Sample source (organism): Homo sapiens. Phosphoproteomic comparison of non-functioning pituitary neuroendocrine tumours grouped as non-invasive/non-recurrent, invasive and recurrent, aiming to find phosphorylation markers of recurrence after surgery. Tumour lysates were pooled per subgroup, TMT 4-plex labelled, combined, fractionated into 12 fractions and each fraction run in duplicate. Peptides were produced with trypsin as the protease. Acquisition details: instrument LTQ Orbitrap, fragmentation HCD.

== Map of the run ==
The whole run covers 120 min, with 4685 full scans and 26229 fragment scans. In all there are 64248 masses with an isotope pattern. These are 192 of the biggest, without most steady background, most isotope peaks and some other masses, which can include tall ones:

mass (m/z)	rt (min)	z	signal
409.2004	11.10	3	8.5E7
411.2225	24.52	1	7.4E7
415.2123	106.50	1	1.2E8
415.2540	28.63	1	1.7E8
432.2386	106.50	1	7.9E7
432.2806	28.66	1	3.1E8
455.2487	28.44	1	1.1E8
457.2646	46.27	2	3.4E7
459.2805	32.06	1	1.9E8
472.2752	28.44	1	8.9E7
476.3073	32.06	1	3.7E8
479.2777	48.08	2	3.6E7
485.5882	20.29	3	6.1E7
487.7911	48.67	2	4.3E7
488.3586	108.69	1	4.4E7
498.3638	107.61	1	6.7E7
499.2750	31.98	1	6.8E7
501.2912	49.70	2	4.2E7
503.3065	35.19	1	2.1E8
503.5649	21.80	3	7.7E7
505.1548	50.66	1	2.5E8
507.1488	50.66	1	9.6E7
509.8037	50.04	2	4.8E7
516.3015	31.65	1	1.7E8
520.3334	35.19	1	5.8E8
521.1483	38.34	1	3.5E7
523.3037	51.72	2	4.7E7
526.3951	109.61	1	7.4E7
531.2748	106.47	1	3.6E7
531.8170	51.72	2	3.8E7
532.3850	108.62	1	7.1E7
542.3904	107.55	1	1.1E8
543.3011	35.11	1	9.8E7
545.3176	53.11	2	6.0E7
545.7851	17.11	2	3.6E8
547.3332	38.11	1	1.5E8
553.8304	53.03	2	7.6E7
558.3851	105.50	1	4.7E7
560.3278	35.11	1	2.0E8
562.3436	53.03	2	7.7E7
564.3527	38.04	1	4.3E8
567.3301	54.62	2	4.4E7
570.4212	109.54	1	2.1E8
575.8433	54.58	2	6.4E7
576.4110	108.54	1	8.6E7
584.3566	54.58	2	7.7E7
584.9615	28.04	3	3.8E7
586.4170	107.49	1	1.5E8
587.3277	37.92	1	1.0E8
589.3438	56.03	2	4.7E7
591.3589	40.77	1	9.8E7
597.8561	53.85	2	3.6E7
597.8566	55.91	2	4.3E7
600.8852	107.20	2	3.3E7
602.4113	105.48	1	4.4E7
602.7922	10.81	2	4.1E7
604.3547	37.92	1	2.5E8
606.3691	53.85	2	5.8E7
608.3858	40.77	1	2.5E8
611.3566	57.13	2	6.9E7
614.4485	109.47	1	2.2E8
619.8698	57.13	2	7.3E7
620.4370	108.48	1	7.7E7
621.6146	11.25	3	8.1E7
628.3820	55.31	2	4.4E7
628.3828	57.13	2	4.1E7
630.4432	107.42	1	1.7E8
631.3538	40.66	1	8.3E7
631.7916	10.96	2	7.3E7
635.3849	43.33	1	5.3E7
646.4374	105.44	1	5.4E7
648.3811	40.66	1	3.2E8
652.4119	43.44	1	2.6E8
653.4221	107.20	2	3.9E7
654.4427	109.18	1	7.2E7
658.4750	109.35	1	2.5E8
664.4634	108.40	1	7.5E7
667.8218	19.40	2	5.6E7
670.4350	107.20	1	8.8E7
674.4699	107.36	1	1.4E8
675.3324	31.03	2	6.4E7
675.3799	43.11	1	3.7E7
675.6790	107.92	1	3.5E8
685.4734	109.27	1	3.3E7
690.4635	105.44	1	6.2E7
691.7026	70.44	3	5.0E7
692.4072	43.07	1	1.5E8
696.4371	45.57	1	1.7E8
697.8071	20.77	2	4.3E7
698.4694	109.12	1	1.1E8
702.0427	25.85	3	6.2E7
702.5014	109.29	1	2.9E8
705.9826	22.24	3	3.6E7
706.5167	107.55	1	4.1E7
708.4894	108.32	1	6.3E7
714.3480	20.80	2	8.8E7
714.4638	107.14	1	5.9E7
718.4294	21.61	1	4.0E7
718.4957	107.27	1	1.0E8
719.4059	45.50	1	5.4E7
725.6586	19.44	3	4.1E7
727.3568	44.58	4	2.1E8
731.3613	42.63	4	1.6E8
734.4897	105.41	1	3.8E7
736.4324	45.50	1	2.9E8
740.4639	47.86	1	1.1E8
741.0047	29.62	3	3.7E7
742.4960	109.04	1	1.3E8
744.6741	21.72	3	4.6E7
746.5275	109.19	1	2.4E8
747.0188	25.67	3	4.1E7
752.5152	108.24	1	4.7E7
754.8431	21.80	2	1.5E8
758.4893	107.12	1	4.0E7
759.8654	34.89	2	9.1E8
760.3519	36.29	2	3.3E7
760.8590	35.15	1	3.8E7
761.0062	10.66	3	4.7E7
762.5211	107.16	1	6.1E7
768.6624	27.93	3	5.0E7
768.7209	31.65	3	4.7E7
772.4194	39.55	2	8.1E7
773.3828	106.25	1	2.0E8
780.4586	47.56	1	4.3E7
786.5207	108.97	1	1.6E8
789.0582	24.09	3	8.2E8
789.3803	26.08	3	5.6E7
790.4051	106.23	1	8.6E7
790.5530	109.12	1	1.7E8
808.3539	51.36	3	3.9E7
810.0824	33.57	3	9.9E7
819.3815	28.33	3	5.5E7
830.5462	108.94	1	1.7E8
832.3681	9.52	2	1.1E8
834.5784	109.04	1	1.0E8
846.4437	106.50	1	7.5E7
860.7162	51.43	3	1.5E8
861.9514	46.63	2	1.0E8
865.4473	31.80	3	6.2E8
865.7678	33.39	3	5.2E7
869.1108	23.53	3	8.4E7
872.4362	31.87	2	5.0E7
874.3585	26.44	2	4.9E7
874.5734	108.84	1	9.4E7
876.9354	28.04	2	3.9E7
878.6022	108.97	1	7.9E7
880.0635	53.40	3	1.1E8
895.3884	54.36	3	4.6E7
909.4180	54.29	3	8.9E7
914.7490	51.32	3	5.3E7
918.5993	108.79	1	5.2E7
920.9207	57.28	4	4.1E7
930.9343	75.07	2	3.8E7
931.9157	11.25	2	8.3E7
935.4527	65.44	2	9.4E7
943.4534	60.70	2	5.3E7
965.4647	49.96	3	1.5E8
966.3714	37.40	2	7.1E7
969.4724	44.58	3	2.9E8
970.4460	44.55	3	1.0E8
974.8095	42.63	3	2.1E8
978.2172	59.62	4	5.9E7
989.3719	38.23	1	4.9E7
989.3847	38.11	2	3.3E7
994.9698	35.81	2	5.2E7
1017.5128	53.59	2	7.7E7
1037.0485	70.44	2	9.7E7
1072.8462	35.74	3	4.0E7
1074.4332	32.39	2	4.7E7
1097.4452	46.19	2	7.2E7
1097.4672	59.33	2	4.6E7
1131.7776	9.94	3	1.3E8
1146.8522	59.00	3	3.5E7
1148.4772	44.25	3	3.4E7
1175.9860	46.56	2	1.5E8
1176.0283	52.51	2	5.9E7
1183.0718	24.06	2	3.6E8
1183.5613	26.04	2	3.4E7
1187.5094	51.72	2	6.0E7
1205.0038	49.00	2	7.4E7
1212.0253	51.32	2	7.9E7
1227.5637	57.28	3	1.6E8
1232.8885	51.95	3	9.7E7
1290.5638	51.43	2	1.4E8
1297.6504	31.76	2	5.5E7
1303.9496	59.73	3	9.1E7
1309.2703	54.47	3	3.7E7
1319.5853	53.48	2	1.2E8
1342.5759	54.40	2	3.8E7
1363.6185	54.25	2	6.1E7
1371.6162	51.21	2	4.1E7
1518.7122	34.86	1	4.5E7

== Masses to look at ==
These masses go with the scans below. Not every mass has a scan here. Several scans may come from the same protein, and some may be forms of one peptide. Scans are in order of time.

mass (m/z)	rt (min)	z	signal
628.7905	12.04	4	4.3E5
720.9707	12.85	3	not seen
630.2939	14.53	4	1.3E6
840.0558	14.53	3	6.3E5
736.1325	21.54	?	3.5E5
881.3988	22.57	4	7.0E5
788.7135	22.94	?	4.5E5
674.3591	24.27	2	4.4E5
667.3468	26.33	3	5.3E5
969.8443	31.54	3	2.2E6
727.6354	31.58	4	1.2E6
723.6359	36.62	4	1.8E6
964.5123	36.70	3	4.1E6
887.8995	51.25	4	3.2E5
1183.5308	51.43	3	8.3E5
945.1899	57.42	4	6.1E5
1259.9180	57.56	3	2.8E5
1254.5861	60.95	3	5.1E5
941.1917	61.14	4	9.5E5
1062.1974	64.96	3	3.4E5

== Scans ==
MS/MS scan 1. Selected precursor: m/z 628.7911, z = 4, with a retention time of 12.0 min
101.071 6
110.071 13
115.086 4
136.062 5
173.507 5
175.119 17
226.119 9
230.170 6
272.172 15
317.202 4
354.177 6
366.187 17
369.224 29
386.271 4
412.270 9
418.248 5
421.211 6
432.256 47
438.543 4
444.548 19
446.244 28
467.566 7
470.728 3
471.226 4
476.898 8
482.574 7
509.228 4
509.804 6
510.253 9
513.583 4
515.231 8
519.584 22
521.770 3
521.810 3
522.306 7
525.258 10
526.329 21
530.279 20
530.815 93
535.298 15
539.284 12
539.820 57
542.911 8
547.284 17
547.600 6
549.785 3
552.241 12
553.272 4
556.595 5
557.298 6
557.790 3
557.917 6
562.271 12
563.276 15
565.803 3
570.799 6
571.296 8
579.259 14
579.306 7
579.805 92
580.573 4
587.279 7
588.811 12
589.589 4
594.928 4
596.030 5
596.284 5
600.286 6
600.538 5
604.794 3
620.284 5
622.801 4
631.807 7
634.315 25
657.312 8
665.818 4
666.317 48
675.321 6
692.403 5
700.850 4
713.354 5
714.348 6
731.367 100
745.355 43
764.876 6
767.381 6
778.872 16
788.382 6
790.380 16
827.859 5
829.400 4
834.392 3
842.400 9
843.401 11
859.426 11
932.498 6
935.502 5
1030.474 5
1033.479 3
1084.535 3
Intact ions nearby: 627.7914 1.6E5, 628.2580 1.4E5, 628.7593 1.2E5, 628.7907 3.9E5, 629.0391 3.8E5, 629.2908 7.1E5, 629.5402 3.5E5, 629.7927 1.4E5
Annotation: y(1) +R (175.119) | y(4) +GSL (432.256) | b(1) +(+229.16)-S (317.202) | b(2) +E (446.244) | b(5) +PSD (745.355) | b(8)^2 +HSR (563.276) | b(9)^2 +H (631.807) | b(12)^2 +S(+79.97)PQ (827.859) | b(12)^3 (552.241) | b(13)^3 +Q (594.928) | y(7)-17 (713.354) | y(8)-17^2 (421.211) | b(9)-18^2 (622.801) | b(10)-98^2 (666.317) | b(12)-98^2 (778.872) | a(2) (418.248) | int PQQ (354.177) | immonium Q (101.071) | immonium H (110.071) | intact tag (230.170)
Assignment: (+229.16)-SEPSDHSRHS(+79.97)PQQPSNGSLR
Confidence in the match: probable

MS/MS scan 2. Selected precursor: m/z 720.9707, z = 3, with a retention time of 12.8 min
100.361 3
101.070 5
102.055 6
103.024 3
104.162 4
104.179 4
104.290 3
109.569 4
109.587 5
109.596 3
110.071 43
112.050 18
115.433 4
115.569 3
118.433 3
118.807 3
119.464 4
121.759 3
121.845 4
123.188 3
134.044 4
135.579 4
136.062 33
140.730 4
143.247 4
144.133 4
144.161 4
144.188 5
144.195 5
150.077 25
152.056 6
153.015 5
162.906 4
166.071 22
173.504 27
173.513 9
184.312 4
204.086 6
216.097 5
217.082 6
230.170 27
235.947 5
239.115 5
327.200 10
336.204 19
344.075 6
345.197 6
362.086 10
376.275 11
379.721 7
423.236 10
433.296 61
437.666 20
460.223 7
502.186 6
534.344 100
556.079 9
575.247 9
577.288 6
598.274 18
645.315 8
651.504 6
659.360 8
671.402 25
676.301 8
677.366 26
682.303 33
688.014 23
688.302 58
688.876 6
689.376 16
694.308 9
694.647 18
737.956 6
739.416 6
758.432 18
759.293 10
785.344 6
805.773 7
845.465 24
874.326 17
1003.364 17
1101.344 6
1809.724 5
Annotation: y(1) +K(+229.16) (376.275) | y(2) +G (433.296) | y(3) +T (534.344) | y(4) +H (671.402) | y(4)^2 (336.204) | y(5) +S (758.432) | y(5)^2 (379.721) | y(6) +S (845.465) | y(6)^2 (423.236) | b(1) +(+229.16)-D (345.197) | b(2) +D (460.223) | b(3) +D (575.247) | b(7) (1101.344) | y(4)-18^2 (327.200) | b(5)-98 (759.293) | b(6)-98 (874.326) | b(7)-98 (1003.364) | b(12)-17^2 (805.773) | int SQ (216.097) | int ES (217.082) | int HT (239.115) | immonium Q (101.070) | immonium E (102.055) | immonium H (110.071) | intact tag (230.170)
Assignment: (+229.16)-DDDS(+79.97)DDESQSSHTGK(+229.16)
Confidence in the match: secure

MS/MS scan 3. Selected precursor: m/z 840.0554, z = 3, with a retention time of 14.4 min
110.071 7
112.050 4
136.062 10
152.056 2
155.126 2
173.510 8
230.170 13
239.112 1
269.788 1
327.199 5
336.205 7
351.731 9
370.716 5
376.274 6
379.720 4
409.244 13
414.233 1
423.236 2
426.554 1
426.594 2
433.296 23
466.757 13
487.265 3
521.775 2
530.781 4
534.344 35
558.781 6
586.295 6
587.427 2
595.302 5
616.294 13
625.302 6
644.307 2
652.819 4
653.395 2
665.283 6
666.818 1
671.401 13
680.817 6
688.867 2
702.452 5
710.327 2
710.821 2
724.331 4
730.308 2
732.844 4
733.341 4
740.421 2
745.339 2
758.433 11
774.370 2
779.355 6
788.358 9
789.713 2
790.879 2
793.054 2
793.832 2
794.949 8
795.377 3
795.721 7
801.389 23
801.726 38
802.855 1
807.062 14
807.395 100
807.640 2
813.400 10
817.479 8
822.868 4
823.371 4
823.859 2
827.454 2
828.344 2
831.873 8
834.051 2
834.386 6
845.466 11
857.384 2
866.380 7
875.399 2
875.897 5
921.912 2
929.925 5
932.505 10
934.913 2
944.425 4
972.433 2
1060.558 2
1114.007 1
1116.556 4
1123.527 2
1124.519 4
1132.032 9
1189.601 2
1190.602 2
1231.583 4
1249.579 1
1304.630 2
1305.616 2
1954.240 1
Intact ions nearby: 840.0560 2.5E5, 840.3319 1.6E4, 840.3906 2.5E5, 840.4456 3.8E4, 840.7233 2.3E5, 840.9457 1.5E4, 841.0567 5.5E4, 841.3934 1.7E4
Compared with scan 2, the neutral mass is about 357.25 Da heavier. Recurring here: that scan's y(2), y(3), y(4), y(4)^2, y(5), y(5)^2, y(6) and y(6)^2. Moved by the same mass: that scan's b(1) to 702.452 (b(2) here), b(2) to 817.479 (b(3) here), b(3) to 932.505 (b(4) here).
Annotation: y(1) +K(+229.16) (376.274) | y(2) +G (433.296) | y(3) +T (534.344) | y(4) +H (671.401) | y(4)^2 (336.205) | y(5) +S (758.433) | y(5)^2 (379.720) | y(6) +S (845.466) | y(6)^2 (423.236) | y(7)^2 +Q (487.265) | y(8) +S (1060.558) | y(8)^2 (530.781) | y(9) +E (1189.601) | y(9)^2 (595.302) | y(10) +D (1304.630) | y(10)^2 (652.819) | y(11)^2 +D (710.327) | y(12)^2 +S(+79.97) (793.832) | b(1) +(+229.16)-K(+229.16) (587.427) | b(2) +D (702.452) | b(2)^2 (351.731) | b(3) +D (817.479) | b(3)^2 (409.244) | b(4) +D (932.505) | b(4)^2 (466.757) | b(7)^2 +S(+79.97)DD (665.283) | y(4)-18 (653.395) | y(4)-18^2 (327.199) | y(5)-18 (740.421) | y(5)-18^2 (370.716) | y(6)-18 (827.454) | y(6)-18^2 (414.233) | y(8)-18^2 (521.775) | y(9)-18^2 (586.295) | y(10)-17^2 (644.307) | b(6)-98 (1116.556) | b(6)-98^2 (558.781) | b(7)-98 (1231.583) | b(7)-98^2 (616.294) | b(8)-98^2 (680.817) | b(9)-98^2 (724.331) | b(10)-98^2 (788.358) | b(10)-18^2 (828.344) | b(11)-98^2 (831.873) | b(12)-98^2 (875.399) | parent-98^3 (807.395) | parent-18^3 (834.051) | parent-17^3 (834.386) | int HT (239.112) | immonium H (110.071) | intact tag (230.170) | y(9) M+1 (1190.602)
Assignment: (+229.16)-K(+229.16)DDDS(+79.97)DDESQSSHTGK(+229.16)
Confidence in the match: secure

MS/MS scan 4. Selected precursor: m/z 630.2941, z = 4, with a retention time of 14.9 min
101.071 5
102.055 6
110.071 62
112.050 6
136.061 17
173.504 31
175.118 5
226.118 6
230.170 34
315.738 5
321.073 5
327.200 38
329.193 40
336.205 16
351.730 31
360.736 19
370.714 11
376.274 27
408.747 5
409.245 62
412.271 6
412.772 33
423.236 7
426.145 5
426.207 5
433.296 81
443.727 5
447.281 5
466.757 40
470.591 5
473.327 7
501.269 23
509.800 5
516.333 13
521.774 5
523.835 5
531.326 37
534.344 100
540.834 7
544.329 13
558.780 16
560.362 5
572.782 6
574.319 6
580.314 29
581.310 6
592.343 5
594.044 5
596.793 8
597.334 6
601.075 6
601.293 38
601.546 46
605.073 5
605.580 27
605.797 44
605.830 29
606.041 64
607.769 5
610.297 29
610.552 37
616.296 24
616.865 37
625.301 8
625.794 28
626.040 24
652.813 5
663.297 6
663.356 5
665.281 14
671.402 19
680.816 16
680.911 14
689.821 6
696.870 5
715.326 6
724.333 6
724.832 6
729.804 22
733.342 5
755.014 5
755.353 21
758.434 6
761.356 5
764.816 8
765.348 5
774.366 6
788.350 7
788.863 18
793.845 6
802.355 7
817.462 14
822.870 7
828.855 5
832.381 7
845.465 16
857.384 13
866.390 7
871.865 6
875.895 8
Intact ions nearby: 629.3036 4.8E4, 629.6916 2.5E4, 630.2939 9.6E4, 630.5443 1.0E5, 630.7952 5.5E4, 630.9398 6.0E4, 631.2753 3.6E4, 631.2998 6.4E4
The same neutral mass as scan 3, in a different charge state and at about the same time. Recurring here: that scan's y(2), y(3), y(4), y(4)^2, y(5), y(6), y(6)^2 and y(10)^2.
Annotation: y(1) +K(+229.16) (376.274) | y(2) +G (433.296) | y(3) +T (534.344) | y(4) +H (671.402) | y(4)^2 (336.205) | y(5) +S (758.434) | y(6) +S (845.465) | y(6)^2 (423.236) | y(10)^2 (652.813) | b(2)^2 +(+229.16)-K(+229.16)D (351.730) | b(3)^2 +D (409.245) | b(4)^2 +D (466.757) | b(6)^2 +S(+79.97)D (607.769) | b(7)^2 +D (665.281) | b(8)^2 +E (729.804) | y(3)-18 (516.333) | y(4)-18^2 (327.200) | y(5)-18^2 (370.714) | y(8)-18^2 (521.774) | y(13)-98^2 (802.355) | b(5)-98^2 (501.269) | b(6)-98^2 (558.780) | b(7)-98^2 (616.296) | b(8)-98^2 (680.816) | b(9)-98^2 (724.333) | b(11)-18^2 (871.865) | parent-98^4 (605.797) | parent-18^4 (625.794) | parent-17^4 (626.040) | immonium Q (101.071) | immonium E (102.055) | immonium H (110.071) | intact tag (230.170) | b(9)-98^2 M+1 (724.832)
Assignment: (+229.16)-K(+229.16)DDDS(+79.97)DDESQSSHTGK(+229.16)
Confidence in the match: secure

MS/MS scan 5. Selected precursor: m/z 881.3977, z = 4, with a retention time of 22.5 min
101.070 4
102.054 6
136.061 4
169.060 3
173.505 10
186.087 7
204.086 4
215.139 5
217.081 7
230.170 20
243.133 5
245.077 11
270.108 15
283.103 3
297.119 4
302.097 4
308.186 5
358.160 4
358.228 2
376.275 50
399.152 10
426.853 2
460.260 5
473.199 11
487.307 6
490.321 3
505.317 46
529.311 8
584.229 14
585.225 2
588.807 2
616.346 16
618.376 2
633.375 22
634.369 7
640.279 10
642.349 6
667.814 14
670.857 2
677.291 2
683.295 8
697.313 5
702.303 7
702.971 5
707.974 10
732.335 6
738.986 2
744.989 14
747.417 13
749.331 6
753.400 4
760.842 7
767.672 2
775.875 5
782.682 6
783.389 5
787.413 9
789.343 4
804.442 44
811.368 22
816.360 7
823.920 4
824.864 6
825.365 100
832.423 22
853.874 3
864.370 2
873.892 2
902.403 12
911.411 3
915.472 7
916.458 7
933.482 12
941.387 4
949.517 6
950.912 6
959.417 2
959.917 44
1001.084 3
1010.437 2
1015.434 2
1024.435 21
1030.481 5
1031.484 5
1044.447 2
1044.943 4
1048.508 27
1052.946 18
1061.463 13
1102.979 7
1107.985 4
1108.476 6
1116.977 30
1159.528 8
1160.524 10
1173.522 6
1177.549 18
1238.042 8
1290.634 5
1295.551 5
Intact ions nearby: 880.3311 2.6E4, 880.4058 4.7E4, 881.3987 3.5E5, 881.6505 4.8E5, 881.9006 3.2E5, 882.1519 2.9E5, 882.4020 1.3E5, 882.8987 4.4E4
Annotation: y(1) +K(+229.16) (376.275) | y(2) +E (505.317) | y(3) +Q (633.375) | y(4) +N (747.417) | y(5) +G (804.442) | y(6) +E (933.482) | y(7) +D (1048.508) | y(8) +E (1177.549) | y(9) +L (1290.634) | b(9)^2 (667.814) | b(10)^2 +E (732.335) | b(11)^2 +G (760.842) | b(12)^2 +E (825.365) | b(13)^2 +P (873.892) | b(14)^2 +G (902.403) | b(15)^2 +D (959.917) | b(15)^3 (640.279) | b(16)^2 +E (1024.435) | b(16)^3 (683.295) | b(17)^2 +G (1052.946) | b(17)^3 (702.303) | b(18)^2 +Q (1116.977) | b(18)^3 (744.989) | b(19)^2 +L (1173.522) | b(19)^3 (782.682) | b(20)^2 +E (1238.042) | b(21)^2 +D (1295.551) | y(2)-18 (487.307) | y(3)-17 (616.346) | y(3)-18^2 (308.186) | y(5)-17 (787.413) | y(6)-18 (915.472) | y(6)-17 (916.458) | y(7)-17 (1031.484) | y(8)-17 (1160.524) | b(12)-18^2 (816.360) | b(15)-18^2 (950.912) | b(16)-18^2 (1015.434) | int GQ (186.087) | int LE-28 (215.139) | int ED-28 (217.081) | int LE (243.133) | int ED (245.077) | int PGD (270.108) | int DEG (302.097) | int LED (358.160) | int EPGD (399.152) | int PGDEGQ (584.229) | immonium Q (101.070) | immonium E (102.054) | intact tag (230.170)
Assignment: TEC(+57.02)EGK(+229.16)REDEGEPGDEGQLEDEGNQEK(+229.16)
Confidence in the match: secure

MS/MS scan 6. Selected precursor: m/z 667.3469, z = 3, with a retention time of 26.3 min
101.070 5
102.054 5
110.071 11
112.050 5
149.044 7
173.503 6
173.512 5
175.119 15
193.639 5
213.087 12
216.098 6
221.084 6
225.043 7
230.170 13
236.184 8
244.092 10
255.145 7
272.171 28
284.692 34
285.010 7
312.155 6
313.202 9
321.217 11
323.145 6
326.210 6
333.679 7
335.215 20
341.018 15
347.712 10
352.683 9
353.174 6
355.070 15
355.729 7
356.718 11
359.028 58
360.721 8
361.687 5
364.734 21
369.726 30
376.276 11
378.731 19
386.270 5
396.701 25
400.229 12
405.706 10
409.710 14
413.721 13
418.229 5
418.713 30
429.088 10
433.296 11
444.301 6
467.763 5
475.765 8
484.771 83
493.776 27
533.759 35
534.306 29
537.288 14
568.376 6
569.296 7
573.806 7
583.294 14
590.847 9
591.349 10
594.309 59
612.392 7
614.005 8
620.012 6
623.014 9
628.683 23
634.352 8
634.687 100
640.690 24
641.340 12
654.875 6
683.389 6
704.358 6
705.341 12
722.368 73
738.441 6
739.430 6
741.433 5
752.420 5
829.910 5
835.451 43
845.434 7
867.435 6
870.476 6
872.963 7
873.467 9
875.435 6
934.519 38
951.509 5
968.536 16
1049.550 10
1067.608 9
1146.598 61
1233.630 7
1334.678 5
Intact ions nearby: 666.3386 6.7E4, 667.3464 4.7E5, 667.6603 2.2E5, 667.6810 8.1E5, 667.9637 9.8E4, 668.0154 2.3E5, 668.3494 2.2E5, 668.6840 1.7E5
Annotation: y(1) +R (175.119) | y(2) +P (272.171) | y(3) +Q (400.229) | y(4) +H (537.288) | y(5) +G (594.309) | y(6) +Q (722.368) | y(6)^2 (361.687) | y(7) +I (835.451) | y(7)^2 (418.229) | y(8) +V (934.519) | y(8)^2 (467.763) | y(9) +D (1049.550) | y(10) +P (1146.598) | y(10)^2 (573.806) | y(11) +S (1233.630) | y(12) +T (1334.678) | b(1) +(+229.16)-R (386.270) | b(1)^2 (193.639) | b(3)^2 +LS(+79.97) (333.679) | b(7)^2 (533.759) | b(8)^2 +V (583.294) | y(2)-17 (255.145) | y(6)-17 (705.341) | y(6)-17^2 (353.174) | b(3)-98 (568.376) | b(3)-98^2 (284.692) | b(4)-98^2 (335.215) | b(5)-98^2 (378.731) | b(5)-18^2 (418.713) | b(7)-98 (968.536) | b(7)-98^2 (484.771) | b(8)-98 (1067.608) | b(8)-98^2 (534.306) | b(9)-98^2 (590.847) | b(10)-98^2 (654.875) | b(11)-98^2 (683.389) | parent-98^3 (634.687) | int PD (213.087) | int PDV (312.155) | int QGH (323.145) | immonium Q (101.070) | immonium H (110.071) | intact tag (230.170) | b(9)-98^2 M+1 (591.349)
Assignment: (+229.16)-RLS(+79.97)TSPDVIQGHQPR
Confidence in the match: secure

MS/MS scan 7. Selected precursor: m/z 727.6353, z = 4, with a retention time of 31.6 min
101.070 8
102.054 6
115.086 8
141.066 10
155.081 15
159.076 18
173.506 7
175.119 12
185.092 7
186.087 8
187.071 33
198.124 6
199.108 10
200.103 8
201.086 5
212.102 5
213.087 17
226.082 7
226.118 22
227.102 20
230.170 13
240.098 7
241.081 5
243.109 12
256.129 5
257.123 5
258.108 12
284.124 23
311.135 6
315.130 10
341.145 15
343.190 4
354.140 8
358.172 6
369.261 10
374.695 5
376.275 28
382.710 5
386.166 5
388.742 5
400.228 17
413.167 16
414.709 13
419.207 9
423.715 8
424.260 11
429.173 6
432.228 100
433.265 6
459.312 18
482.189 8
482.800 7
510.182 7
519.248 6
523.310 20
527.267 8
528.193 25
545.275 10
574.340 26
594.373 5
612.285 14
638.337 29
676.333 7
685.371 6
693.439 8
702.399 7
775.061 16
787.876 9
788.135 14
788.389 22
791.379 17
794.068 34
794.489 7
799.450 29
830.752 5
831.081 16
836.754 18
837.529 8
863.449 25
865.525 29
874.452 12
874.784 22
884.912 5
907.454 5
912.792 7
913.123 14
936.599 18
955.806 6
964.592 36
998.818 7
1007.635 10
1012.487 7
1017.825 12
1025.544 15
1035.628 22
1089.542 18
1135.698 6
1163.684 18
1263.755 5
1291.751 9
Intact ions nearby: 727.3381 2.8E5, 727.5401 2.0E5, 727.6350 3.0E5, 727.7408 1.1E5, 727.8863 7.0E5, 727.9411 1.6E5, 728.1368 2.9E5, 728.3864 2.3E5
Annotation: y(1) +K(+229.16) (376.275) | y(2) +M(+15.99) (523.310) | y(3) +D (638.337) | y(5) +PQ (863.449) | y(5)^2 (432.228) | y(7) +PE (1089.542) | y(7)^2 (545.275) | b(3) +VLR (369.261) | b(5) +PQ (594.373) | b(6) +V (693.439) | b(7) +T (794.489) | b(8) +A (865.525) | b(8)^2 (433.265) | b(9) +V (964.592) | b(9)^2 (482.800) | b(10) +A (1035.628) | b(11) +Q (1163.684) | b(12) +Q (1291.751) | y(2)-64 (459.312) | y(3)-64 (574.340) | y(4)-64 (702.399) | y(4)-18^2 (374.695) | y(5)-64 (799.450) | y(5)-64^2 (400.228) | y(5)-17^2 (423.715) | y(7)-64 (1025.544) | b(7)-18^2 (388.742) | b(8)-18^2 (424.260) | a(8) (837.529) | a(9) (936.599) | a(10) (1007.635) | a(11) (1135.698) | a(12) (1263.755) | int QGE (315.130) | int PQD (341.145) | int NQGE (429.173) | immonium Q (101.070) | immonium E (102.054) | intact tag (230.170)
Assignment: VLRPQVTAVAQQNQGEVPEPQDM(+15.99)K(+229.16)
Confidence in the match: secure

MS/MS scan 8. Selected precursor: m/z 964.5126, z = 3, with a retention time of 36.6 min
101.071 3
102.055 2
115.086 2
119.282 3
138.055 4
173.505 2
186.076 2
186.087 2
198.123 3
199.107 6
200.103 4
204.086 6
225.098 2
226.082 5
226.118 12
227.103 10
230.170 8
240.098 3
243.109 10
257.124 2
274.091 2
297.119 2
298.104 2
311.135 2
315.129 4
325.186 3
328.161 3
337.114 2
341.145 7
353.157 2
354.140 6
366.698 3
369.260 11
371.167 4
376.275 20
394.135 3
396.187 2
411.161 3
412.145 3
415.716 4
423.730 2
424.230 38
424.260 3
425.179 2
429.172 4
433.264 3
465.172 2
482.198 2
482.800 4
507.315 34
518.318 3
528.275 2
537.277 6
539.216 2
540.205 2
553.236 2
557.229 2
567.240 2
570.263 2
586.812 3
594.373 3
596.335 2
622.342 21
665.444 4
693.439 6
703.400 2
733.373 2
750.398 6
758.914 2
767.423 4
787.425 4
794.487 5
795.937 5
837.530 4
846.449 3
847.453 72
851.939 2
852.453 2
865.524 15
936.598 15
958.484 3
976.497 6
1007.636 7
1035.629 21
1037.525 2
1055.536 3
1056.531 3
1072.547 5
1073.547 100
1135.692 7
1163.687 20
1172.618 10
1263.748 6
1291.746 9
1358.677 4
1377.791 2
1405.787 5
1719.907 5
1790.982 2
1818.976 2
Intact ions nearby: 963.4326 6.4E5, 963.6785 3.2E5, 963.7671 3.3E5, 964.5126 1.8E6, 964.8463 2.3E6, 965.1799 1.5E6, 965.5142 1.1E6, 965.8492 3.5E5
Compared with scan 7, the neutral mass is about 16.00 Da lighter. Shared peaks include scan 7's b(7), b(8), b(8)^2, b(9)^2, b(10), b(11), b(12) and y(1). Moved by the same mass, divided by the ion's charge: scan 7's y(2) to 507.315, y(3) to 622.342, y(5) to 847.453, y(5)^2 to 424.230, y(7) to 1073.547.
Annotation: y(1) +K(+229.16) (376.275) | y(2) +M (507.315) | y(3) +D (622.342) | y(4) +Q (750.398) | y(5) +P (847.453) | y(5)^2 (424.230) | y(6) +E (976.497) | y(7) +P (1073.547) | y(7)^2 (537.277) | y(8) +V (1172.618) | y(8)^2 (586.812) | y(10) +GE (1358.677) | b(3) +VLR (369.260) | b(5) +PQ (594.373) | b(6) +V (693.439) | b(7) +T (794.487) | b(8) +A (865.524) | b(8)^2 (433.264) | b(9)^2 +V (482.800) | b(10) +A (1035.629) | b(10)^2 (518.318) | b(11) +Q (1163.687) | b(12) +Q (1291.746) | b(13) +N (1405.787) | b(13)^2 (703.400) | b(14)^2 +Q (767.423) | b(15)^2 +G (795.937) | b(16) +E (1719.907) | b(17) +V (1818.976) | y(4)-17 (733.373) | y(4)-18^2 (366.698) | y(5)-17^2 (415.716) | y(6)-18 (958.484) | y(7)-18 (1055.536) | y(7)-18^2 (528.275) | b(8)-18^2 (424.260) | b(14)-17^2 (758.914) | b(15)-17^2 (787.425) | b(16)-17^2 (851.939) | a(6) (665.444) | a(8) (837.530) | a(10) (1007.636) | a(11) (1135.692) | a(12) (1263.748) | a(13) (1377.791) | a(17) (1790.982) | int QG (186.087) | int PQ-28 (198.123) | int PE-28 (199.107) | int AQ (200.103) | int PQ (226.118) | int PE (227.103) | int QN (243.109) | int QQ (257.124) | int QGE-18 (297.119) | int QGE (315.129) | int PQV (325.186) | int AQQ (328.161) | int PQD (341.145) | int QQN (371.167) | int NQGE (429.172) | int PEPQD (567.240) | int PQVTAV (596.335) | immonium Q (101.071) | immonium E (102.055) | intact tag (230.170) | y(7)-18 M+1 (1056.531)
Assignment: VLRPQVTAVAQQNQGEVPEPQDMK(+229.16)
Confidence in the match: secure

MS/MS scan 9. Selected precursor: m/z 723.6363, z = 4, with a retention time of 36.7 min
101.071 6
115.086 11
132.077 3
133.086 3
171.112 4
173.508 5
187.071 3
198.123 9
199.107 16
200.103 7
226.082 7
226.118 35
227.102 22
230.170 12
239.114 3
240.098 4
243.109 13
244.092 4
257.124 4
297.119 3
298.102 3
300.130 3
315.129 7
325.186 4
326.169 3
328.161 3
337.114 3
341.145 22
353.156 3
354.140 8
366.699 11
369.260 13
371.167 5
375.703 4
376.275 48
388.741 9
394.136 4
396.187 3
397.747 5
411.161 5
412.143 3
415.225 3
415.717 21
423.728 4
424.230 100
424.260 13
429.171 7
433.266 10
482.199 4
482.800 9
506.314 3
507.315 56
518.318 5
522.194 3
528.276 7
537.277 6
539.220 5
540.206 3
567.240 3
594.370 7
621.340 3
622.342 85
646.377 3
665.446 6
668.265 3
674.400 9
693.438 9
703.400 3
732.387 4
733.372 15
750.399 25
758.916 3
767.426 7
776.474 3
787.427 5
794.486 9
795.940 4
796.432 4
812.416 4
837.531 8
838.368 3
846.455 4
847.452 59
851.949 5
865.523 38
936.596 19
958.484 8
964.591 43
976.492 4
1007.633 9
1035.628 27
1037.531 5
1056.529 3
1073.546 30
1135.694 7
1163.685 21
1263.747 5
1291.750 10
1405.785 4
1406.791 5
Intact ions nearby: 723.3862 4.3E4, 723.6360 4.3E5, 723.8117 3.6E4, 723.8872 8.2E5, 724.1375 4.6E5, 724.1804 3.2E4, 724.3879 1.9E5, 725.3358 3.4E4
Same neutral mass as scan 8, at another charge and at about the same time. The peaks in common include scan 8's y(2), y(3), y(4), y(5), y(5)^2, y(6), y(7) and y(7)^2.
Annotation: y(1) +K(+229.16) (376.275) | y(2) +M (507.315) | y(3) +D (622.342) | y(4) +Q (750.399) | y(4)^2 (375.703) | y(5) +P (847.452) | y(5)^2 (424.230) | y(6) +E (976.492) | y(7) +P (1073.546) | y(7)^2 (537.277) | b(3) +VLR (369.260) | b(5) +PQ (594.370) | b(6) +V (693.438) | b(7) +T (794.486) | b(7)^2 (397.747) | b(8) +A (865.523) | b(8)^2 (433.266) | b(9) +V (964.591) | b(9)^2 (482.800) | b(10) +A (1035.628) | b(10)^2 (518.318) | b(11) +Q (1163.685) | b(12) +Q (1291.750) | b(12)^2 (646.377) | b(13) +N (1405.785) | b(13)^2 (703.400) | b(14)^2 +Q (767.426) | b(15)^2 +G (795.940) | y(4)-18 (732.387) | y(4)-17 (733.372) | y(4)-18^2 (366.699) | y(5)-18^2 (415.225) | y(5)-17^2 (415.717) | y(6)-18 (958.484) | y(7)-17 (1056.529) | y(7)-18^2 (528.276) | b(7)-18 (776.474) | b(7)-18^2 (388.741) | b(8)-18^2 (424.260) | b(14)-17^2 (758.916) | b(15)-17^2 (787.427) | b(16)-17^2 (851.949) | a(6) (665.446) | a(8) (837.531) | a(9) (936.596) | a(10) (1007.633) | a(11) (1135.694) | a(12) (1263.747) | int AV (171.112) | int GE (187.071) | int PQ-28 (198.123) | int PE-28 (199.107) | int AQ (200.103) | int PQ (226.118) | int PE (227.102) | int QN (243.109) | int QD (244.092) | int QQ (257.124) | int QGE-18 (297.119) | int NQG (300.130) | int QGE (315.129) | int PQV (325.186) | int EVP (326.169) | int AQQ (328.161) | int PQD (341.145) | int QQN (371.167) | int NQGE (429.171) | int PEPQD (567.240) | immonium Q (101.071) | intact tag (230.170) | b(13) M+1 (1406.791)
Assignment: VLRPQVTAVAQQNQGEVPEPQDMK(+229.16)
Confidence in the match: secure

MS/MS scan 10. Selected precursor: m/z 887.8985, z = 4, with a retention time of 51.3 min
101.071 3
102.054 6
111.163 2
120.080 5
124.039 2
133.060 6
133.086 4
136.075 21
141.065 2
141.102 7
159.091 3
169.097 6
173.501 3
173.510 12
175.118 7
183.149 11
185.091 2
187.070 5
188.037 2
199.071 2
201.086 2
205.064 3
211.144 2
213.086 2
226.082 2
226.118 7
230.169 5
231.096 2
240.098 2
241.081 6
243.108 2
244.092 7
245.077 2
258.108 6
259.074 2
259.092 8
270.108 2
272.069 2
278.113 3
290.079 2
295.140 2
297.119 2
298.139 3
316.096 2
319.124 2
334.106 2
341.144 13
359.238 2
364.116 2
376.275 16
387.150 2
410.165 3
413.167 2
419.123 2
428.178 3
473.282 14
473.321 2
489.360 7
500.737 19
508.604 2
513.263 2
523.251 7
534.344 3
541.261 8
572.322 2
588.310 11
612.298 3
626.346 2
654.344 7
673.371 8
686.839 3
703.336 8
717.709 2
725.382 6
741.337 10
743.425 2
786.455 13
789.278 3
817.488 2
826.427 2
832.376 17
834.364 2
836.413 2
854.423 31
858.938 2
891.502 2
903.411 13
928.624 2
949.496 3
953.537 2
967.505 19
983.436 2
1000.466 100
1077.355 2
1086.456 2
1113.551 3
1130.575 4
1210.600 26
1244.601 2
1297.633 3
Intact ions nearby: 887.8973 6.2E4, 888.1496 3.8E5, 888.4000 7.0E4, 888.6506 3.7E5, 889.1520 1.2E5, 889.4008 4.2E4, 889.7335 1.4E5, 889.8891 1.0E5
Annotation: y(1) +R (175.118) | y(3) +AI (359.238) | y(4) +N (473.282) | y(5) +D (588.310) | y(6) +D (703.336) | y(7) +E (832.376) | y(8) +A (903.411) | y(9) +P (1000.466) | y(9)^2 (500.737) | y(10) +L (1113.551) | y(11) +P (1210.600) | y(12) +S (1297.633) | b(2) +IP (211.144) | b(5) +QDS (541.261) | b(6) +I (654.344) | b(7) +A (725.382) | b(8) +E (854.423) | b(9) +I (967.505) | b(10) +Y (1130.575) | b(11) +N (1244.601) | y(9)-17 (983.436) | b(5)-18 (523.251) | b(8)-18 (836.413) | b(9)-18 (949.496) | a(2) (183.149) | a(5) (513.263) | a(6) (626.346) | a(8) (826.427) | int PA-28 (141.102) | int PA (169.097) | int SP (185.091) | int AE (201.086) | int GM(+15.99) (205.064) | int PQ (226.118) | int EE-28 (231.096) | int EQ-18 (240.098) | int EE-18 (241.081) | int NQ (243.108) | int QD (244.092) | int ED (245.077) | int EQ (258.108) | int EE (259.092) | int C(+57.02)E-18 (272.069) | int YN (278.113) | int C(+57.02)E (290.079) | int PAE (298.139) | int GM(+15.99)E-18 (316.096) | int GM(+15.99)E (334.106) | int PQD (341.144) | int M(+15.99)ES (364.116) | int EEQ (387.150) | int PAED (413.167) | int C(+57.02)EE (419.123) | int PQDS (428.178) | int PQDSIA (612.298) | immonium Q (101.071) | immonium E (102.054) | immonium Y (136.075)
Assignment: IPQDSIAEIYNQC(+57.02)EEQGM(+15.99)ESPLPAEDDNAIR
Confidence in the match: secure

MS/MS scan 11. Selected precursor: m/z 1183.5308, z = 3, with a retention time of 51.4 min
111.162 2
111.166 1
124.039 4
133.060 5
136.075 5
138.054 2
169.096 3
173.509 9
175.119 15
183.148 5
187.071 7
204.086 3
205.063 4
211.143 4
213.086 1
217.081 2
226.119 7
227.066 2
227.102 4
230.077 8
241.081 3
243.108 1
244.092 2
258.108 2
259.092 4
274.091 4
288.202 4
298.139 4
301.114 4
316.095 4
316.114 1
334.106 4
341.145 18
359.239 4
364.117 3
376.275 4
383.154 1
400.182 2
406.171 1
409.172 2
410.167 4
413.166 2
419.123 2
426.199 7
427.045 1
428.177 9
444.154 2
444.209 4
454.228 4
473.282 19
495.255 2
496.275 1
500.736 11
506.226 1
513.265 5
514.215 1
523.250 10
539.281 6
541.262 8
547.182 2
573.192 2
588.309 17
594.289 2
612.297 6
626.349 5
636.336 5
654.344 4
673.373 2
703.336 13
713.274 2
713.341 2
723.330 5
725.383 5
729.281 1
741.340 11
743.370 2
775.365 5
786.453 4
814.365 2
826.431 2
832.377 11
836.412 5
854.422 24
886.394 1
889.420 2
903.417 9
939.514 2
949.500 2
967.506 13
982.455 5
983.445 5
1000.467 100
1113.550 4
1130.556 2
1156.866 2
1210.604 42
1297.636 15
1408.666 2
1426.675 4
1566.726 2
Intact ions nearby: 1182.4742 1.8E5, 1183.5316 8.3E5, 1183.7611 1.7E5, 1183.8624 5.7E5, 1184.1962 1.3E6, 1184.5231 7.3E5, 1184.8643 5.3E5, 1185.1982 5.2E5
The same neutral mass as scan 10, in a different charge state and at about the same time. The peaks in common include that scan's y(6), y(7), y(8), y(9), y(9)^2, y(10), y(11) and y(12).
Annotation: y(1) +R (175.119) | y(2) +I (288.202) | y(3) +A (359.239) | y(4) +N (473.282) | y(5) +D (588.309) | y(6) +D (703.336) | y(7) +E (832.377) | y(8) +A (903.417) | y(9) +P (1000.467) | y(9)^2 (500.736) | y(10) +L (1113.550) | y(11) +P (1210.604) | y(12) +S (1297.636) | y(13) +E (1426.675) | b(2) +IP (211.143) | b(4) +QD (454.228) | b(5) +S (541.262) | b(6) +I (654.344) | b(7) +A (725.383) | b(8) +E (854.422) | b(9) +I (967.506) | y(7)-18 (814.365) | y(8)-17 (886.394) | y(9)-18 (982.455) | y(9)-17 (983.445) | y(13)-18 (1408.666) | y(15)-64 (1566.726) | b(5)-18 (523.250) | b(6)-18 (636.336) | b(8)-18 (836.412) | b(9)-18 (949.500) | a(2) (183.148) | a(5) (513.265) | a(6) (626.349) | a(8) (826.431) | a(9) (939.514) | int PA (169.096) | int GM(+15.99) (205.063) | int ES (217.081) | int PQ (226.119) | int DN (230.077) | int EE-18 (241.081) | int NQ (243.108) | int QD (244.092) | int EQ (258.108) | int EE (259.092) | int PAE (298.139) | int DNA (301.114) | int GM(+15.99)E-18 (316.095) | int AED (316.114) | int GM(+15.99)E (334.106) | int PQD (341.145) | int M(+15.99)ES (364.117) | int YNQ (406.171) | int PAED (413.166) | int C(+57.02)EE (419.123) | int PQDS (428.177) | int QDSI (444.209) | int QC(+57.02)EE (547.182) | int PQDSIA (612.297) | immonium Y (136.075)
Assignment: IPQDSIAEIYNQC(+57.02)EEQGM(+15.99)ESPLPAEDDNAIR
Confidence in the match: secure

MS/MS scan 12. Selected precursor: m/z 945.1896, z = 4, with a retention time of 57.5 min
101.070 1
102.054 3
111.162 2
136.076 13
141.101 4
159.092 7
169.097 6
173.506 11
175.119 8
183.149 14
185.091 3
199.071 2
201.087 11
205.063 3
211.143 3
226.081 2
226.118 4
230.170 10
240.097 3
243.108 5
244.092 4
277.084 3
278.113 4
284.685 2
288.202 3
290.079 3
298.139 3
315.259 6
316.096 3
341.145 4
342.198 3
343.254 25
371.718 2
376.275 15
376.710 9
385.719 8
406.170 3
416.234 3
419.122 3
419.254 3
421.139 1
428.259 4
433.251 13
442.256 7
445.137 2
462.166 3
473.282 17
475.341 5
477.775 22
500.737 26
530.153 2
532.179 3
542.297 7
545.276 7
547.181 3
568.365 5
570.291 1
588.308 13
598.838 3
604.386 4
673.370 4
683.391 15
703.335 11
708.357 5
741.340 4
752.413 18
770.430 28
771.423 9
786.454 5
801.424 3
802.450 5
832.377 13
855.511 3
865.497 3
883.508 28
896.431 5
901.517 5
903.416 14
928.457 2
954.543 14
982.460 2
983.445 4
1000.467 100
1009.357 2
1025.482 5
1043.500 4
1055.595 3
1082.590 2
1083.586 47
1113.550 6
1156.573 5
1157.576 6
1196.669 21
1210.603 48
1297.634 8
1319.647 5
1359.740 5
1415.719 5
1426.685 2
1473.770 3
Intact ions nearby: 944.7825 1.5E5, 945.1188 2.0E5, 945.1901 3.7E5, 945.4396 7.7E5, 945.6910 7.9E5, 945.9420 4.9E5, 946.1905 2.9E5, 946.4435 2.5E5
Relative to scan 11, this peptide measures about 229.16 Da heavier. The peaks in common include that scan's y(7), y(8), y(9), y(9)^2, y(10), y(11), y(12) and y(13). Shifted by that mass: scan 11's b(4) to 683.391, b(5) to 770.430, b(6) to 883.508, b(7) to 954.543, b(8) to 1083.586.
Annotation: y(1) +R (175.119) | y(2) +I (288.202) | y(4) +NA (473.282) | y(5) +D (588.308) | y(6) +D (703.335) | y(7) +E (832.377) | y(8) +A (903.416) | y(9) +P (1000.467) | y(9)^2 (500.737) | y(10) +L (1113.550) | y(11) +P (1210.603) | y(12) +S (1297.634) | y(13) +E (1426.685) | b(1) +(+229.16)-I (343.254) | b(3) +PQ (568.365) | b(4) +D (683.391) | b(5) +S (770.430) | b(6) +I (883.508) | b(7) +A (954.543) | b(8) +E (1083.586) | b(9) +I (1196.669) | b(10) +Y (1359.740) | b(11) +N (1473.770) | y(9)-18 (982.460) | y(9)-17 (983.445) | b(5)-18 (752.413) | b(6)-18 (865.497) | a(1) (315.259) | a(6) (855.511) | a(8) (1055.595) | int PA-28 (141.101) | int PA (169.097) | int PL-28 (183.149) | int SP (185.091) | int AE (201.087) | int GM(+15.99) (205.063) | int PL (211.143) | int PQ (226.118) | int NQ (243.108) | int QD (244.092) | int M(+15.99)E (277.084) | int YN (278.113) | int C(+57.02)E (290.079) | int PAE (298.139) | int PQD (341.145) | int YNQ (406.170) | int C(+57.02)EE (419.122) | int GM(+15.99)ES (421.139) | int EQGM(+15.99) (462.166) | int NQC(+57.02)E (532.179) | int QC(+57.02)EE (547.181) | immonium Q (101.070) | immonium E (102.054) | immonium Y (136.076) | intact tag (230.170)
Assignment: (+229.16)-IPQDSIAEIYNQC(+57.02)EEQGM(+15.99)ESPLPAEDDNAIR
Confidence in the match: secure

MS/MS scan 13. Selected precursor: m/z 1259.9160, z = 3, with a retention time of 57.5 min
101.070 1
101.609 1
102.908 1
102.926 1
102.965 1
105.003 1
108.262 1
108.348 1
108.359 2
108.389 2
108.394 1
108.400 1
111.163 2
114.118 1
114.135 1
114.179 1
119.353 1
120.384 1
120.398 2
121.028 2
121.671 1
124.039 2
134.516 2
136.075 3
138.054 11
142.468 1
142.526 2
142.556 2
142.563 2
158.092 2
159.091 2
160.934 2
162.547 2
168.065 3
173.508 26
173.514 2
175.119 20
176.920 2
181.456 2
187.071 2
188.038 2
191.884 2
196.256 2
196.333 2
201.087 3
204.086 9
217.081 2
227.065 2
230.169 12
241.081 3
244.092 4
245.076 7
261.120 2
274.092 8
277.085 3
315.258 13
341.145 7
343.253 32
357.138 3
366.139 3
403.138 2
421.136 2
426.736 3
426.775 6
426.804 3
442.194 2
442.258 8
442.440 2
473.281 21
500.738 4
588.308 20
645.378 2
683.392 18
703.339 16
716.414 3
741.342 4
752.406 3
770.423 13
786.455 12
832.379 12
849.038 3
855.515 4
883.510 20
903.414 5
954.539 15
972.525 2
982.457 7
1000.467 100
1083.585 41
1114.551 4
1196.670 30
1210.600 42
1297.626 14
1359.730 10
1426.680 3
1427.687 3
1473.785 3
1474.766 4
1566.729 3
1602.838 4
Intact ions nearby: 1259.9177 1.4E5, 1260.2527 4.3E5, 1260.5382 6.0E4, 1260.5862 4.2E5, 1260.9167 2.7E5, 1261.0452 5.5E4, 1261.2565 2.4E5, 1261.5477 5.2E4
Same neutral mass as scan 12, in a different charge state and at about the same time. Shared peaks include that scan's y(6), y(7), y(8), y(9), y(9)^2, y(11), y(12) and y(13).
Annotation: y(1) +R (175.119) | y(4) +NAI (473.281) | y(5) +D (588.308) | y(6) +D (703.339) | y(7) +E (832.379) | y(8) +A (903.414) | y(9) +P (1000.467) | y(9)^2 (500.738) | y(11) +PL (1210.600) | y(12) +S (1297.626) | y(13) +E (1426.680) | b(1) +(+229.16)-I (343.253) | b(4) +PQD (683.392) | b(5) +S (770.423) | b(6) +I (883.510) | b(7) +A (954.539) | b(8) +E (1083.585) | b(9) +I (1196.670) | b(10) +Y (1359.730) | b(11) +N (1473.785) | y(1)-17 (158.092) | y(9)-18 (982.457) | y(15)-64 (1566.729) | b(5)-18 (752.406) | a(1) (315.258) | a(6) (855.515) | int AE (201.087) | int ES (217.081) | int ED-18 (227.065) | int QD (244.092) | int ED (245.076) | int M(+15.99)E (277.085) | int PQD (341.145) | int NQC(+57.02) (403.138) | int GM(+15.99)ES (421.136) | immonium Q (101.070) | immonium Y (136.075) | intact tag (230.169) | y(13) M+1 (1427.687)
Assignment: (+229.16)-IPQDSIAEIYNQC(+57.02)EEQGM(+15.99)ESPLPAEDDNAIR
Confidence in the match: secure

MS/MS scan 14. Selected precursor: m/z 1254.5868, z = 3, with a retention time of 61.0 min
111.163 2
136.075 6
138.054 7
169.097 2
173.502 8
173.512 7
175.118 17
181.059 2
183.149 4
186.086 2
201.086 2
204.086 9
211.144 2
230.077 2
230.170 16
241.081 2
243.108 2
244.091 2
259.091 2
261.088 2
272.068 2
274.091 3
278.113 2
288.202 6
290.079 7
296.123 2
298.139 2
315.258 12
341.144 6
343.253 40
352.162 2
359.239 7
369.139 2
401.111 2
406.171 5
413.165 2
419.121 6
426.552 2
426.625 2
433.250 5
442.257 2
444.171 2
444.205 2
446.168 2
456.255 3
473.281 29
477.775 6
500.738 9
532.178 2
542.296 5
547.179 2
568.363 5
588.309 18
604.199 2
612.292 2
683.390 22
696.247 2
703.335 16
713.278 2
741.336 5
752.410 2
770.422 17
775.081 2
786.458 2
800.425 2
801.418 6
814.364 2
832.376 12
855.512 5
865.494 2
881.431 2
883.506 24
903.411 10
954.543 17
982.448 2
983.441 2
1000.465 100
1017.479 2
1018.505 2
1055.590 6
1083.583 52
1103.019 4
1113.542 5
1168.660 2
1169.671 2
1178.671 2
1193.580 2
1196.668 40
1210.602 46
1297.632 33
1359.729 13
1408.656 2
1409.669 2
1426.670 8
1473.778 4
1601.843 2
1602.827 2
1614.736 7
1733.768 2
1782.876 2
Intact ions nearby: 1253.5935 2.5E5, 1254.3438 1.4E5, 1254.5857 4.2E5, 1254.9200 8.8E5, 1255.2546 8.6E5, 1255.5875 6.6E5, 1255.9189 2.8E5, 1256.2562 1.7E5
Compared with scan 13, this peptide measures about 15.99 Da lighter. The peaks in common include scan 13's y(6), y(7), y(8), y(9), y(9)^2, y(11), y(12) and y(13).
Annotation: y(1) +R (175.118) | y(2) +I (288.202) | y(3) +A (359.239) | y(4) +N (473.281) | y(5) +D (588.309) | y(6) +D (703.335) | y(7) +E (832.376) | y(8) +A (903.411) | y(9) +P (1000.465) | y(9)^2 (500.738) | y(10) +L (1113.542) | y(11) +P (1210.602) | y(12) +S (1297.632) | y(13) +E (1426.670) | y(15) +GM (1614.736) | b(1) +(+229.16)-I (343.253) | b(3) +PQ (568.363) | b(4) +D (683.390) | b(5) +S (770.422) | b(6) +I (883.506) | b(7) +A (954.543) | b(8) +E (1083.583) | b(9) +I (1196.668) | b(10) +Y (1359.729) | b(11) +N (1473.778) | b(12) +Q (1601.843) | y(4)-17 (456.255) | y(7)-18 (814.364) | y(9)-18 (982.448) | y(9)-17 (983.441) | y(11)-17 (1193.580) | y(13)-18 (1408.656) | b(5)-18 (752.410) | b(6)-18 (865.494) | a(1) (315.258) | a(6) (855.512) | a(8) (1055.590) | int PA (169.097) | int PL-28 (183.149) | int QG (186.086) | int AE (201.086) | int PL (211.144) | int DN (230.077) | int EE-18 (241.081) | int NQ (243.108) | int QD (244.091) | int EE (259.091) | int ME (261.088) | int C(+57.02)E-18 (272.068) | int YN (278.113) | int C(+57.02)E (290.079) | int PAE (298.139) | int PQD (341.144) | int C(+57.02)EE-18 (401.111) | int YNQ (406.171) | int PAED (413.165) | int C(+57.02)EE (419.121) | int EEQG (444.171) | int QDSI (444.205) | int EQGM (446.168) | int NQC(+57.02)E (532.178) | int QC(+57.02)EE (547.179) | immonium Y (136.075) | intact tag (230.170) | y(13)-18 M+1 (1409.669)
Assignment: (+229.16)-IPQDSIAEIYNQC(+57.02)EEQGMESPLPAEDDNAIR
Confidence in the match: secure

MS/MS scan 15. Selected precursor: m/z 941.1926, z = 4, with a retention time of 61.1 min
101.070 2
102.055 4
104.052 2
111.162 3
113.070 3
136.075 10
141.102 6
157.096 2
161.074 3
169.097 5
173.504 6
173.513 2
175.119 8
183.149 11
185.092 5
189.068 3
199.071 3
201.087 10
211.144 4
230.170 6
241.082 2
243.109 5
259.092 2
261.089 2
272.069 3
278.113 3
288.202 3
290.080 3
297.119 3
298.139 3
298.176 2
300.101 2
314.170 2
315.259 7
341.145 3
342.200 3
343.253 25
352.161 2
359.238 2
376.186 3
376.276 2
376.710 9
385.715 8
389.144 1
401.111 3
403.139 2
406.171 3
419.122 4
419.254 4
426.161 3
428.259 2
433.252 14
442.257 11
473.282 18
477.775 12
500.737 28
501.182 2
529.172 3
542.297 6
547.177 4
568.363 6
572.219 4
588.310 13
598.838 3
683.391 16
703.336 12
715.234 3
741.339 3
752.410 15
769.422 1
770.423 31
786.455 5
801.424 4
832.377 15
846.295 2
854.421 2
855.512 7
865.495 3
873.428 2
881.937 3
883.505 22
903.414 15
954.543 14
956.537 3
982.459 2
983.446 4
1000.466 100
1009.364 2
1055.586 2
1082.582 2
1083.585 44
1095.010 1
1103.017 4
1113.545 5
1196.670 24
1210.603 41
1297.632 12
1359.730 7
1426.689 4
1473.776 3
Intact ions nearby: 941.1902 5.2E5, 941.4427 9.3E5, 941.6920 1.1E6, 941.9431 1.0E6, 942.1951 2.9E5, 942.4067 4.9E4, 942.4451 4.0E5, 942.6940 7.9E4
Same neutral mass as scan 14, in a different charge state and at about the same time. Shared peaks include scan 14's y(7), y(8), y(9), y(9)^2, y(10), y(11), y(12) and y(13).
Annotation: y(1) +R (175.119) | y(2) +I (288.202) | y(3) +A (359.238) | y(4) +N (473.282) | y(5) +D (588.310) | y(6) +D (703.336) | y(7) +E (832.377) | y(8) +A (903.414) | y(9) +P (1000.466) | y(9)^2 (500.737) | y(10) +L (1113.545) | y(11) +P (1210.603) | y(12) +S (1297.632) | y(13) +E (1426.689) | b(1) +(+229.16)-I (343.253) | b(3) +PQ (568.363) | b(4) +D (683.391) | b(5) +S (770.423) | b(6) +I (883.505) | b(7) +A (954.543) | b(8) +E (1083.585) | b(9) +I (1196.670) | b(10) +Y (1359.730) | b(11) +N (1473.776) | y(9)-18 (982.459) | y(9)-17 (983.446) | b(5)-18 (752.410) | b(6)-18 (865.495) | a(1) (315.259) | a(6) (855.512) | a(8) (1055.586) | int PA-28 (141.102) | int SP-28 (157.096) | int GM-28 (161.074) | int PA (169.097) | int PL-28 (183.149) | int SP (185.092) | int GM (189.068) | int AE (201.087) | int PL (211.144) | int EE-18 (241.082) | int NQ (243.109) | int EE (259.092) | int ME (261.089) | int C(+57.02)E-18 (272.069) | int YN (278.113) | int C(+57.02)E (290.080) | int PAE (298.139) | int SPL (298.176) | int IAE (314.170) | int PQD (341.145) | int C(+57.02)EE-18 (401.111) | int NQC(+57.02) (403.139) | int YNQ (406.171) | int C(+57.02)EE (419.122) | int QC(+57.02)EE (547.177) | immonium Q (101.070) | immonium E (102.055) | immonium M (104.052) | immonium Y (136.075) | intact tag (230.170)
Assignment: (+229.16)-IPQDSIAEIYNQC(+57.02)EEQGMESPLPAEDDNAIR
Confidence in the match: secure

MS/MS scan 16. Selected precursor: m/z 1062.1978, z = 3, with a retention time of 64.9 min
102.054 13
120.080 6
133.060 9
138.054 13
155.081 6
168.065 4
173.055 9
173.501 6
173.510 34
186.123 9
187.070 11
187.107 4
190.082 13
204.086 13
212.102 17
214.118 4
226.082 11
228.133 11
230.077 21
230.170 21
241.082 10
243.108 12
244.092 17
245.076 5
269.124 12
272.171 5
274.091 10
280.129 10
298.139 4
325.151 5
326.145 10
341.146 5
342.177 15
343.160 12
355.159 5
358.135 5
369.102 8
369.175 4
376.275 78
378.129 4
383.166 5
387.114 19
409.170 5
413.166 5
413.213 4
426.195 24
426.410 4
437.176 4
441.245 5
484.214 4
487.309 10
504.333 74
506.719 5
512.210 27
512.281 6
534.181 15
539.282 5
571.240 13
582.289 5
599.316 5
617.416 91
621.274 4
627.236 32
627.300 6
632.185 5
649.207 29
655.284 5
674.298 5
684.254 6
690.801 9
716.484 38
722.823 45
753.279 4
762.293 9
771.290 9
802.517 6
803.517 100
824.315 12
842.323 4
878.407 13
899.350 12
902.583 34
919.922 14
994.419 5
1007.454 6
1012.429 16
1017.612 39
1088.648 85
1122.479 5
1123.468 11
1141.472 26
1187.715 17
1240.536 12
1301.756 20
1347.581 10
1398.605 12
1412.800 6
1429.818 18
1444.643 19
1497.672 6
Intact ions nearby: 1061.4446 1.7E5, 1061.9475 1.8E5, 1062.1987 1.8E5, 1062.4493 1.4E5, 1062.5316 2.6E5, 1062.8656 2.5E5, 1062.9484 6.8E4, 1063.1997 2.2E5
Annotation: y(1) +K(+229.16) (376.275) | y(2) +Q (504.333) | y(3) +L (617.416) | y(4) +V (716.484) | y(5) +S (803.517) | y(6) +V (902.583) | y(7) +D (1017.612) | y(8) +A (1088.648) | y(9) +V (1187.715) | y(10) +N (1301.756) | y(11) +Q (1429.818) | b(4) (413.166) | y(2)-17 (487.309) | y(11)-17 (1412.800) | b(2)-18 (241.082) | a(1) (102.054) | int PG (155.081) | int DG (173.055) | int NV-28 (186.123) | int GE (187.070) | int VS (187.107) | int PGG (212.102) | int NV (214.118) | int GGE-18 (226.082) | int VQ (228.133) | int QN (243.108) | int GGE (244.092) | int ED (245.076) | int PGGG (269.124) | int PGGGG (326.145) | int EPGG (341.146) | int VQN (342.177) | int PGGGGG (383.166) | int AVQN (413.213) | int VQNV (441.245) | intact tag (230.170)
Assignment: (+42.01)-SEPGGGGGEDGSAGLEVSAVQNVADVSVLQK(+229.16)
Confidence in the match: probable

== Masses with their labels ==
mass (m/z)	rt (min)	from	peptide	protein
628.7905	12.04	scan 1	(+229.16)-SEPSDHSRHS(+79.97)PQQPSNGSLR	TJP1
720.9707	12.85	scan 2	(+229.16)-DDDS(+79.97)DDESQSSHTGK(+229.16)	UFL1
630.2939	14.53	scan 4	(+229.16)-K(+229.16)DDDS(+79.97)DDESQSSHTGK(+229.16)	UFL1
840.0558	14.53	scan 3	(+229.16)-K(+229.16)DDDS(+79.97)DDESQSSHTGK(+229.16)	UFL1
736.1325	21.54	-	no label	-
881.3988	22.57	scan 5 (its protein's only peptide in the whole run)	TEC(+57.02)EGK(+229.16)REDEGEPGDEGQLEDEGNQEK(+229.16)	TCEAL5 (rests on one peptide)
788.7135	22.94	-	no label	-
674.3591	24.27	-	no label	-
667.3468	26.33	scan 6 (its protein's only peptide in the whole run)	(+229.16)-RLS(+79.97)TSPDVIQGHQPR	UBE2J1 (rests on one peptide)
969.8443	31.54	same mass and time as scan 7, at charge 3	VLRPQVTAVAQQNQGEVPEPQDM(+15.99)K(+229.16)	DYNC1H1
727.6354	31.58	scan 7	VLRPQVTAVAQQNQGEVPEPQDM(+15.99)K(+229.16)	DYNC1H1
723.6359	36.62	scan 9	VLRPQVTAVAQQNQGEVPEPQDMK(+229.16)	DYNC1H1
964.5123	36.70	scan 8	VLRPQVTAVAQQNQGEVPEPQDMK(+229.16)	DYNC1H1
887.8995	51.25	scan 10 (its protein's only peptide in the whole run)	IPQDSIAEIYNQC(+57.02)EEQGM(+15.99)ESPLPAEDDNAIR	NUP107 (rests on one peptide)
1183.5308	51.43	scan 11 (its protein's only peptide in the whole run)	IPQDSIAEIYNQC(+57.02)EEQGM(+15.99)ESPLPAEDDNAIR	NUP107 (rests on one peptide)
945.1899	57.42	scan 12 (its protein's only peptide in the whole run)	(+229.16)-IPQDSIAEIYNQC(+57.02)EEQGM(+15.99)ESPLPAEDDNAIR	NUP107 (rests on one peptide)
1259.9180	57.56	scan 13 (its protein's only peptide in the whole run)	(+229.16)-IPQDSIAEIYNQC(+57.02)EEQGM(+15.99)ESPLPAEDDNAIR	NUP107 (rests on one peptide)
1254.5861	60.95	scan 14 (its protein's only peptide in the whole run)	(+229.16)-IPQDSIAEIYNQC(+57.02)EEQGMESPLPAEDDNAIR	NUP107 (rests on one peptide)
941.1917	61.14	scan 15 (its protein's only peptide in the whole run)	(+229.16)-IPQDSIAEIYNQC(+57.02)EEQGMESPLPAEDDNAIR	NUP107 (rests on one peptide)
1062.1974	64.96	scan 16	(+42.01)-SEPGGGGGEDGSAGLEVSAVQNVADVSVLQK(+229.16)	DYNC1H1

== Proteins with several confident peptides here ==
- Scans 2, 3 and 4: 2 peptides of E3 UFM1-protein ligase 1 (UFL1, O94874). These scans cover residues 454-469 of its 794 residues.
- Scans 7, 8, 9 and 16: 2 peptides of Cytoplasmic dynein 1 heavy chain 1 (DYNC1H1, Q14204). These scans cover residues 2-32 and 483-506 of its 4646 residues.